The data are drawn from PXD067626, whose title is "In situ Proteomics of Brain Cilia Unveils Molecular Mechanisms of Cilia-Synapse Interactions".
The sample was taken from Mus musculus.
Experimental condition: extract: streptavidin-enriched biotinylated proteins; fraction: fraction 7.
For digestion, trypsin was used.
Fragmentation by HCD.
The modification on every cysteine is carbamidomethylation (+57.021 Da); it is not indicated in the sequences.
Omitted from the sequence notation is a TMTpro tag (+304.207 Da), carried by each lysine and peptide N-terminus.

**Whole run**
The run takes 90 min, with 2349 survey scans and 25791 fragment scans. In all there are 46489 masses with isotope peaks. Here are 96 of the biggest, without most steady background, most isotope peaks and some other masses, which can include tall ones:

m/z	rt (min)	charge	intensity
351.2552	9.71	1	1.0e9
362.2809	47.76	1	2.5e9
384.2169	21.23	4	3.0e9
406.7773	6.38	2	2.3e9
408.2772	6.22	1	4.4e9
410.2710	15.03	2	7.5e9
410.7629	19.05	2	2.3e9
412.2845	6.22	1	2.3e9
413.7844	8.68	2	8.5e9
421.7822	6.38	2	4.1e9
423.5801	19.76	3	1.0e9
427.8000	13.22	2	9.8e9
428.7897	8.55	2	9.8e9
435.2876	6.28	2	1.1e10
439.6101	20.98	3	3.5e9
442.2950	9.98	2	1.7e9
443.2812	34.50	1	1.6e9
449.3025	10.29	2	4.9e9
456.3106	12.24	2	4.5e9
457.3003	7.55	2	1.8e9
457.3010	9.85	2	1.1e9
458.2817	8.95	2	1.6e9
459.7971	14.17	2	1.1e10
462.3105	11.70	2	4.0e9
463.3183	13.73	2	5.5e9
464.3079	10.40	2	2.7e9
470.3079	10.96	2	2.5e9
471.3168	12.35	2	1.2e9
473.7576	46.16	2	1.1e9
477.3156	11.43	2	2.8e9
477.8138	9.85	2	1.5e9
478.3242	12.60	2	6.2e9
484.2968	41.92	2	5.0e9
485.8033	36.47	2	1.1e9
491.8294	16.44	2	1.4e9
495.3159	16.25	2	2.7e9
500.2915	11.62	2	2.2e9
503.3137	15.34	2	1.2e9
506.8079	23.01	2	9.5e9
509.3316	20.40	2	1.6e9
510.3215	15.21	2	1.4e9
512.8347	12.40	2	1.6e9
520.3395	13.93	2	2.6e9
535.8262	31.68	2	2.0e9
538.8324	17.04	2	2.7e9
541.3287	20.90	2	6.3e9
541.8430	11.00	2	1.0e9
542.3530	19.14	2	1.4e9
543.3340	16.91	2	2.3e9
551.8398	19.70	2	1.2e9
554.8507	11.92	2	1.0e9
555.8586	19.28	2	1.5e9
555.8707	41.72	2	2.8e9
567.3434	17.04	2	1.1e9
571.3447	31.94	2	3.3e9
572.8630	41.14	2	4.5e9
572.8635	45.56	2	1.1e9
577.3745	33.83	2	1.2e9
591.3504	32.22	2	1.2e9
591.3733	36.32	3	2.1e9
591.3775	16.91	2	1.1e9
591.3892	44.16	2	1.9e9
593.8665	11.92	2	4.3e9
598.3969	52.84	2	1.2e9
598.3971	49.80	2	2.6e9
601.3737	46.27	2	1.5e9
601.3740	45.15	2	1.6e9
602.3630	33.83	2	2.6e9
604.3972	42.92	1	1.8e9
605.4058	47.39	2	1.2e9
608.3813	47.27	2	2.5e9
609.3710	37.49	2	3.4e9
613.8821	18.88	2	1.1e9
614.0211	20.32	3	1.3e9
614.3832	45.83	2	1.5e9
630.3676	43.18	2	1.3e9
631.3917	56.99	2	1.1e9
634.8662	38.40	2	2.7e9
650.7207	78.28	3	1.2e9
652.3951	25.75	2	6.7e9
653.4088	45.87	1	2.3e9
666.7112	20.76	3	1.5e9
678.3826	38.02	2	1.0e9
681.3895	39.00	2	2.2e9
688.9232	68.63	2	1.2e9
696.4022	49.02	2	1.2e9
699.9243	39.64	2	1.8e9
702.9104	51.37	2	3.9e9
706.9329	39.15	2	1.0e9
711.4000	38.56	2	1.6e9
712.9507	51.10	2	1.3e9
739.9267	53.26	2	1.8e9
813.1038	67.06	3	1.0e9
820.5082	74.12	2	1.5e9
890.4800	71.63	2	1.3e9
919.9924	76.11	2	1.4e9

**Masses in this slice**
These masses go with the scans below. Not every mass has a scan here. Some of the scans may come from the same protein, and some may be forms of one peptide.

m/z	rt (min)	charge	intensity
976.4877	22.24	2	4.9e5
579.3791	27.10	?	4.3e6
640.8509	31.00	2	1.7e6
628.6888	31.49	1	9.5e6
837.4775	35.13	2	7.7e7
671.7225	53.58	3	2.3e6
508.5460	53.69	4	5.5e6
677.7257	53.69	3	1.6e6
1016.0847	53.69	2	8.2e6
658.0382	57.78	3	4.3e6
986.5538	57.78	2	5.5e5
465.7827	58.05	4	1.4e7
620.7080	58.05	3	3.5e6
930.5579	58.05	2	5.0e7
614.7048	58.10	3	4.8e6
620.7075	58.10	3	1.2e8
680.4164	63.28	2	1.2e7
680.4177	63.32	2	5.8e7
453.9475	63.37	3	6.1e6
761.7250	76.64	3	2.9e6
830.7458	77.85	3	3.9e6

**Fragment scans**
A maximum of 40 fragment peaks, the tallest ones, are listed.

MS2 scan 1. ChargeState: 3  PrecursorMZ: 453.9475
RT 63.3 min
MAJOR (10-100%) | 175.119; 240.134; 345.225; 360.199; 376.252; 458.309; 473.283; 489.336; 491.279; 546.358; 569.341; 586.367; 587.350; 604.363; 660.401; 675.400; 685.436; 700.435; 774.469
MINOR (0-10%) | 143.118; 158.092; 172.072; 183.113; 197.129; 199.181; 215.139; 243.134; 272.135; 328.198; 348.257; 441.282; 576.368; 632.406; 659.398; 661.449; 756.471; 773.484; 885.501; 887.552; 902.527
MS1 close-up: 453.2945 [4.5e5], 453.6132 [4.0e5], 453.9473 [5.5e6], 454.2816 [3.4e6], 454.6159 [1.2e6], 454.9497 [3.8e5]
Putative peptide: AIGNIELGIR - 99%
Protein: Microtubule-associated protein 1B (Map1b, P14873)
Assigned peaks:
y1-NH3: 158.092
int. GN: 172.072
y1: 175.119
int. IE-CO: 215.139
int. IE: 243.134
y3-NH3: 328.198
y3: 345.225
a1: 348.257
b1: 376.252
y4-NH3: 441.282
y4: 458.309
b2: 489.336
b3: 546.358
y5-H2O: 569.341
y5: 587.350
a4: 632.406
b4: 660.401
y6: 700.435
b5: 773.484
b6-NH3: 885.501
b6: 902.527

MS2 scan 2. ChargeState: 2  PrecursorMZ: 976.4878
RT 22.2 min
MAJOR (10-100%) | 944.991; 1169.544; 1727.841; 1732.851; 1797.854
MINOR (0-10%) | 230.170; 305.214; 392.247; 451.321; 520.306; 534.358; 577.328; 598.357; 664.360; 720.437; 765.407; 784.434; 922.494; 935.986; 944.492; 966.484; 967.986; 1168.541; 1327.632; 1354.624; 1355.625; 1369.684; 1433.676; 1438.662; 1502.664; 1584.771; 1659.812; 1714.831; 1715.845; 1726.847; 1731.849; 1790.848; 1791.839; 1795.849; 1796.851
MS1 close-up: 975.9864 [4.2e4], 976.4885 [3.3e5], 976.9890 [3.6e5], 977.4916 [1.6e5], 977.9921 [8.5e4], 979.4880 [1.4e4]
Putative peptide: SQGSTSNSDWM[Oxidation]K - 99%
Protein: Microtubule-associated protein 1B (Map1b, P14873)
Assigned peaks:
tag ion: 305.214
b1: 392.247
y1: 451.321
b2: 520.306
y2-CH4SO: 534.358
b3: 577.328
y2: 598.357
b4: 664.360
y3-CH4SO: 720.437
b5: 765.407
y3: 784.434
y5-CH4SO: 922.494
precursor-CH4SO(2+): 944.492
b7: 966.484
b9: 1168.541
b10: 1354.624

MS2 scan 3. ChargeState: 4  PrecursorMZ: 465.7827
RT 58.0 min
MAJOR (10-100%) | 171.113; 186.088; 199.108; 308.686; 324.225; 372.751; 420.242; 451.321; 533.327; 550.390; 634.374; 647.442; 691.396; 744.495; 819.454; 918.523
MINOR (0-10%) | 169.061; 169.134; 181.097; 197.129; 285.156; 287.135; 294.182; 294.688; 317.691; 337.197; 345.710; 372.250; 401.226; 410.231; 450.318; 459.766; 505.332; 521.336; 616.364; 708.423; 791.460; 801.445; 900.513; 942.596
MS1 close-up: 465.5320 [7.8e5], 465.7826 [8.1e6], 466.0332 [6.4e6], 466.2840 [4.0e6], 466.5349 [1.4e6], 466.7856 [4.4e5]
Putative peptide: DLTGQVPTPPVK - 99%
Protein: Microtubule-associated protein 1B (Map1b, P14873)
Assigned peaks:
int. VP-CO: 169.134
int. PT-CO: 171.113
int. PT-H2O: 181.097
int. GQ: 186.088
int. VP: 197.129
int. PT: 199.108
int. GQV: 285.156
int. TGQ: 287.135
int. PPV: 294.182
y3(2+): 324.225
y4(2+): 372.751
b1: 420.242
y1: 451.321
a2: 505.332
y7(2+): 521.336
b2: 533.327
y2: 550.390
b3-H2O: 616.364
b3: 634.374
y3: 647.442
b4: 691.396
y4: 744.495
a5: 791.460
b5-H2O: 801.445
b5: 819.454
b6-H2O: 900.513
b6: 918.523
y6: 942.596

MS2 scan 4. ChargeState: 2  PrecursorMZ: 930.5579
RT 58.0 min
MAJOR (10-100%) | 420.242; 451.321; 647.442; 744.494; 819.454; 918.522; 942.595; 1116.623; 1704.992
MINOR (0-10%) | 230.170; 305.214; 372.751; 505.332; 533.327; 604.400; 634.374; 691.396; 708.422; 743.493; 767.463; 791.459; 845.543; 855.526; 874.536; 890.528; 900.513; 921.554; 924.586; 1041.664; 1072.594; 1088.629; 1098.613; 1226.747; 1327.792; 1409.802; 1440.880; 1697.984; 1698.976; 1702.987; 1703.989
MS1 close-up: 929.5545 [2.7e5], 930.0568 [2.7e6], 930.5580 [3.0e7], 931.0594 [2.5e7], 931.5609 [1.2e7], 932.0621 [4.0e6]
Same neutral mass as scan 3, at another charge and at about the same time. The peaks in common include that scan's b3, b4, b5, b6, y1, y3, y4 and y6.
Putative peptide: DLTGQVPTPPVK - 99%
Protein: Microtubule-associated protein 1B (Map1b, P14873)
Assigned peaks:
tag ion: 305.214
b1: 420.242
y1: 451.321
a2: 505.332
b2: 533.327
b3: 634.374
y3: 647.442
b4: 691.396
y4: 744.494
a5: 791.459
b5: 819.454
y5: 845.543
a6: 890.528
b6-H2O: 900.513
b6: 918.522
precursor-H2O(2+): 921.554
y6-H2O: 924.586
y6: 942.595
y7: 1041.664
a8: 1088.629
b8-H2O: 1098.613
b8: 1116.623
y9: 1226.747
y10: 1327.792
b11: 1409.802
y11: 1440.880

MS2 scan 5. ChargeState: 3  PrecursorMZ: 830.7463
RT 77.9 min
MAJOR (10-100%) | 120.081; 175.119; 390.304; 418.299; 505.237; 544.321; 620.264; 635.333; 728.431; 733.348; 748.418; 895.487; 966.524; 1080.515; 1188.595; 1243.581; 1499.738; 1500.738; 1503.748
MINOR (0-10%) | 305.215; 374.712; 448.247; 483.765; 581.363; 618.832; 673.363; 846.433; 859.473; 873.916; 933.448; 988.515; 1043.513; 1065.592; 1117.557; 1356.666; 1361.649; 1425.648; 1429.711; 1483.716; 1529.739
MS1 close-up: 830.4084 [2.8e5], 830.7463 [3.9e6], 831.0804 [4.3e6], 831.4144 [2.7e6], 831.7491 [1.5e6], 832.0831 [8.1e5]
Putative peptide: GDSALFAVNGFNM[Oxidation]LIN[Deamidated]GGSER - 99%
Protein: Microtubule-associated protein 1B (Map1b, P14873)
Assigned peaks:
imm(F): 120.081
y1: 175.119
tag ion: 305.215
y5: 505.237
y6: 620.264
b4: 635.333
y7: 733.348
b5: 748.418
y8: 846.433
b6: 895.487
b7: 966.524
y10-CH4SO: 1043.513
b8: 1065.592
y13-CH4SO: 1361.649
y13: 1425.648

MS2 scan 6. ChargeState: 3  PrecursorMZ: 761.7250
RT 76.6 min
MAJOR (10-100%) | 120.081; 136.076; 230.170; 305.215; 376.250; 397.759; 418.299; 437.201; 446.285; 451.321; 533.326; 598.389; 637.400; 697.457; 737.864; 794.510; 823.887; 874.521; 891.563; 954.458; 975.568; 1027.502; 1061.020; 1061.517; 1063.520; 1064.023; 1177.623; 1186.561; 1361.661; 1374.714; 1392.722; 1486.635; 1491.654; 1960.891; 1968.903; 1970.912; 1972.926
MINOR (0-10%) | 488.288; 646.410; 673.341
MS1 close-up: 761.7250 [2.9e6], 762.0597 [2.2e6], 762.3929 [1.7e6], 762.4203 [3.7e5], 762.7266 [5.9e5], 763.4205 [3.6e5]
Putative peptide: ASLTLFCPEEGDWK and a sodium ion in place of a proton (+21.982 Da), position not fixed by the fragments - 40%
Protein: Microtubule-associated protein 1B (Map1b, P14873), if the peptide is right
Assigned peaks:
imm(F): 120.081
tag ion: 305.215
b1: 376.250
y1: 451.321
y2: 637.400
y13(2+): 954.458
y7: 1186.561

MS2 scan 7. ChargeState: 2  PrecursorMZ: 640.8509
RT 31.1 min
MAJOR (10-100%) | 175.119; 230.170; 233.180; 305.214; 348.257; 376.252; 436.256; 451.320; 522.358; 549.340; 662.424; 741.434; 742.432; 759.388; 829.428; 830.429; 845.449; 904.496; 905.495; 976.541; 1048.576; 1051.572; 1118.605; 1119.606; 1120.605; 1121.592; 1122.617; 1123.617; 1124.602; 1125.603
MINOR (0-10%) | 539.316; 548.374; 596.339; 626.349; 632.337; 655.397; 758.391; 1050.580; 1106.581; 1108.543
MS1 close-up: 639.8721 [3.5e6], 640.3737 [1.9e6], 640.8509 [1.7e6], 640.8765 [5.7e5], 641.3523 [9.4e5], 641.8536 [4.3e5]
Putative peptide: MLINGGSER - 55%
Protein: Microtubule-associated protein 1B (Map1b, P14873), if the peptide is right
Assigned peaks:
y1: 175.119
tag ion: 305.214
b1: 436.256
b2: 549.340
precursor-NH3(2+): 632.337
b3: 662.424
y8: 845.449
b8: 1106.581

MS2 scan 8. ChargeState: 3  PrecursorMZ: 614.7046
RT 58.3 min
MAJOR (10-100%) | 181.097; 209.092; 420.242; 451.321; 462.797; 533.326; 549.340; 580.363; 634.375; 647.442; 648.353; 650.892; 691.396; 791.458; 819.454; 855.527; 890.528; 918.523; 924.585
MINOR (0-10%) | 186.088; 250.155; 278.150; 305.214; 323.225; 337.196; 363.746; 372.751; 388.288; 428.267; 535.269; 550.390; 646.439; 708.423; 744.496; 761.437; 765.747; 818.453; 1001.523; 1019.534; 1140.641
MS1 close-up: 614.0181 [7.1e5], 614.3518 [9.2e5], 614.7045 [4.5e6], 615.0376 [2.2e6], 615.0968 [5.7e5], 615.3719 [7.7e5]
Against scan 4, the neutral mass is about 18.01 Da lighter. Shared peaks include scan 4's b2, b3, b4, b5, b6, y1, y3 and y4. Shifted by that mass: scan 4's y6 to 924.585.
Putative peptide: DLTGQVPT[Dehydrated]PPVK - 90%
Protein: Microtubule-associated protein 1B (Map1b, P14873)
Assigned peaks:
int. PT[Dehydrated]: 181.097
int. GQ: 186.088
int. PT[Dehydrated]P: 278.150
tag ion: 305.214
y4(2+): 372.751
b1: 420.242
y1: 451.321
y6(2+): 462.797
b2: 533.326
y2: 550.390
b3: 634.375
y3: 647.442
b4: 691.396
y4: 744.496
a5: 791.458
b5: 819.454
a6: 890.528
b6: 918.523
y6: 924.585

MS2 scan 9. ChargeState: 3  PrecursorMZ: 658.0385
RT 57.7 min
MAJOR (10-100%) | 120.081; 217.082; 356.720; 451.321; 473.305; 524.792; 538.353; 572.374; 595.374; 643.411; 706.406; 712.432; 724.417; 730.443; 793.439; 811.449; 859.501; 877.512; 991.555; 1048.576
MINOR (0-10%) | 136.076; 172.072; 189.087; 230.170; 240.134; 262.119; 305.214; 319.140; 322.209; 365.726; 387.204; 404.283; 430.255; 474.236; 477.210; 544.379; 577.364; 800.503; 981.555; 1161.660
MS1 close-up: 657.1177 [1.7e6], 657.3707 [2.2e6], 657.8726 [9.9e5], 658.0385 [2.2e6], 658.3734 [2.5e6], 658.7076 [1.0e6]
Putative peptide: PAVASFNGLSEGSK - 99%
Protein: Microtubule-associated protein 1B (Map1b, P14873)
Assigned peaks:
imm(F): 120.081
int. NG: 172.072
int. SE-CO: 189.087
int. SE: 217.082
int. FN: 262.119
tag ion: 305.214
int. FNG: 319.140
y1: 451.321
b2: 473.305
y2: 538.353
a3: 544.379
b3: 572.374
y3-H2O: 577.364
y3: 595.374
b4: 643.411
y4-H2O: 706.406
b5-H2O: 712.432
y4: 724.417
b5: 730.443
y5-H2O: 793.439
y5: 811.449
b6-H2O: 859.501
b6: 877.512
y7: 981.555
b7: 991.555
b8: 1048.576
b9: 1161.660

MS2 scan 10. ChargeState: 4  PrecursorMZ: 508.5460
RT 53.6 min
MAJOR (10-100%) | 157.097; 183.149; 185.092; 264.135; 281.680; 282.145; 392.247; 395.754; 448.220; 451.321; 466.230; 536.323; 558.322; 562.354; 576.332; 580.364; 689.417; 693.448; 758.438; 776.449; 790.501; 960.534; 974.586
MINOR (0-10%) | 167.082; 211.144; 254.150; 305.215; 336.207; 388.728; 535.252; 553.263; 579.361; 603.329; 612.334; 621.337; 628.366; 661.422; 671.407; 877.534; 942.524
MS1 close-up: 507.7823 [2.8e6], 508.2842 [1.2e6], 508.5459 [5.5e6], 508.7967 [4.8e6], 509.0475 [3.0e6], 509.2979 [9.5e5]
Putative peptide: SPSLSPSPPSPIEK - 99%
Protein: Microtubule-associated protein 1B (Map1b, P14873)
Assigned peaks:
int. PS-CO: 157.097
int. PS-H2O: 167.082
int. PI-CO: 183.149
int. PS: 185.092
int. PI: 211.144
int. PSP-H2O: 264.135
y2-H2O(2+): 281.680
int. PSP: 282.145
tag ion: 305.215
b1: 392.247
y4(2+): 395.754
y1: 451.321
int. PSPPS: 466.230
y7(2+): 536.323
b3-H2O: 558.322
y2-H2O: 562.354
b3: 576.332
y2: 580.364
y9(2+): 628.366
a4: 661.422
b4-H2O: 671.407
b4: 689.417
y3: 693.448
b5-H2O: 758.438
b5: 776.449
y4: 790.501
y5: 877.534
b7-H2O: 942.524
b7: 960.534
y6: 974.586

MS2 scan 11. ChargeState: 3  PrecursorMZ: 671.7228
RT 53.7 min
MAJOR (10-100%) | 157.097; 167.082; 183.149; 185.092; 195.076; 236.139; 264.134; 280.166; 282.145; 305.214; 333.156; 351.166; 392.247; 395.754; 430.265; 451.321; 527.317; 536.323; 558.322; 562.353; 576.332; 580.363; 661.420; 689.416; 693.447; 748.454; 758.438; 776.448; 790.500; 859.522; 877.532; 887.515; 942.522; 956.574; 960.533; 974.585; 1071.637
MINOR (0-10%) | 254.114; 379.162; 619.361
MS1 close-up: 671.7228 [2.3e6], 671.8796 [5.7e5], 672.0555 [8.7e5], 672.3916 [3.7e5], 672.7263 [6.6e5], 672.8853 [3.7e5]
Compared with scan 10, the neutral mass is about 18.01 Da lighter. The peaks in common include scan 10's y1, y2, y3, y4, y4(2+), y5, y6 and y7(2+). Shifted by that mass, divided by the ion's charge: scan 10's b7 to 942.522, y9(2+) to 619.361.
Putative peptide: SPSLSPS[Dehydrated]PPSPIEK - 80%
Protein: Microtubule-associated protein 1B (Map1b, P14873), if the peptide is right
Assigned peaks:
int. PS-CO: 157.097
int. PS[Dehydrated]: 167.082
int. PS: 185.092
int. SPS[Dehydrated]: 254.114
int. PS[Dehydrated]P: 264.134
int. PPS: 282.145
tag ion: 305.214
int. SPS[Dehydrated]P: 351.166
b1: 392.247
y4(2+): 395.754
y5-H2O(2+): 430.265
y1: 451.321
y7-H2O(2+): 527.317
y7(2+): 536.323
b3-H2O: 558.322
y2-H2O: 562.353
b3: 576.332
y2: 580.363
y9(2+): 619.361
a4: 661.420
b4: 689.416
y3: 693.447
a5: 748.454
b5-H2O: 758.438
b5: 776.448
y4: 790.500
y5-H2O: 859.522
y5: 877.532
b7: 942.522
y6-H2O: 956.574
y6: 974.585
y7: 1071.637

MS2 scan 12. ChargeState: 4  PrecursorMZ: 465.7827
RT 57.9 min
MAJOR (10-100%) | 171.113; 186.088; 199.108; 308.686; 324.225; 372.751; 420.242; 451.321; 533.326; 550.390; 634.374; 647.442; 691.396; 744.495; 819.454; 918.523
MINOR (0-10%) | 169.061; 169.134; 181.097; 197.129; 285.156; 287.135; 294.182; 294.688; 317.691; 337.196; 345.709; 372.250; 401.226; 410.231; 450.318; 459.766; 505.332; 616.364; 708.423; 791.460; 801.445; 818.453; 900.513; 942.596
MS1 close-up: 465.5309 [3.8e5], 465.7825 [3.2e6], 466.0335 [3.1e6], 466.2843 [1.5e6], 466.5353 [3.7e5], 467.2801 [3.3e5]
Same precursor as scan 3 and at about the same time. Recurring here: that scan's b6, y1, y2, y3, y3(2+), y4, y4(2+) and y6.
Putative peptide: DLTGQVPTPPVK - 99%
Protein: Microtubule-associated protein 1B (Map1b, P14873)
Assigned peaks:
int. VP-CO: 169.134
int. PT-CO: 171.113
int. PT-H2O: 181.097
int. GQ: 186.088
int. VP: 197.129
int. PT: 199.108
int. GQV: 285.156
int. TGQ: 287.135
int. PPV: 294.182
y3(2+): 324.225
y4(2+): 372.751
b1: 420.242
y1: 451.321
a2: 505.332
b2: 533.326
y2: 550.390
b3-H2O: 616.364
b3: 634.374
y3: 647.442
b4: 691.396
y4: 744.495
a5: 791.460
b5-H2O: 801.445
b5: 819.454
b6-H2O: 900.513
b6: 918.523
y6: 942.596

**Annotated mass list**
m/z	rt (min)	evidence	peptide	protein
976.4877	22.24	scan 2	SQGSTSNSDWM[Oxidation]K	Map1b
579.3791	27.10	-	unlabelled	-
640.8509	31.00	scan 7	MLINGGSER (uncertain)	Map1b, if the peptide is right
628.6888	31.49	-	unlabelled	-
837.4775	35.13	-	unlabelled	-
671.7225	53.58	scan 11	SPSLSPS[Dehydrated]PPSPIEK (uncertain)	Map1b, if the peptide is right
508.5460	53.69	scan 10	SPSLSPSPPSPIEK	Map1b
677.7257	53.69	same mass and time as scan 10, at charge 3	SPSLSPSPPSPIEK	Map1b
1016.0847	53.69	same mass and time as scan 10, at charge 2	SPSLSPSPPSPIEK	Map1b
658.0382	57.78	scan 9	PAVASFNGLSEGSK	Map1b
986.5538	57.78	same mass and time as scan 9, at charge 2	PAVASFNGLSEGSK	Map1b
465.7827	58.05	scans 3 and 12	DLTGQVPTPPVK	Map1b
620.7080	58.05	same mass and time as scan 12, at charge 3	DLTGQVPTPPVK	Map1b
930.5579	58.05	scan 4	DLTGQVPTPPVK	Map1b
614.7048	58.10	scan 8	DLTGQVPT[Dehydrated]PPVK	Map1b
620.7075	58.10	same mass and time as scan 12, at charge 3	DLTGQVPTPPVK	Map1b
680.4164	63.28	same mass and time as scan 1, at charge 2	AIGNIELGIR	Map1b
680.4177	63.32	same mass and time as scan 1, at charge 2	AIGNIELGIR	Map1b
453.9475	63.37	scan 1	AIGNIELGIR	Map1b
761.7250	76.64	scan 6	ASLTLFCPEEGDWK with a sodium ion in place of a proton (+21.982 Da) (unlocalised) (only a guess)	Map1b, if the peptide is right
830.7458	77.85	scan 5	GDSALFAVNGFNM[Oxidation]LIN[Deamidated]GGSER	Map1b

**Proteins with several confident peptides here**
- Scans 1, 2, 3, 4, 5, 8, 9, 10 and 12: 6 peptides of Microtubule-associated protein 1B (Map1b, P14873). These scans cover residues 55-64, 270-290, 336-347, 520-531, 1174-1187 and 1251-1264 of its 2464 residues. Scans 6, 7 and 11 may belong here too.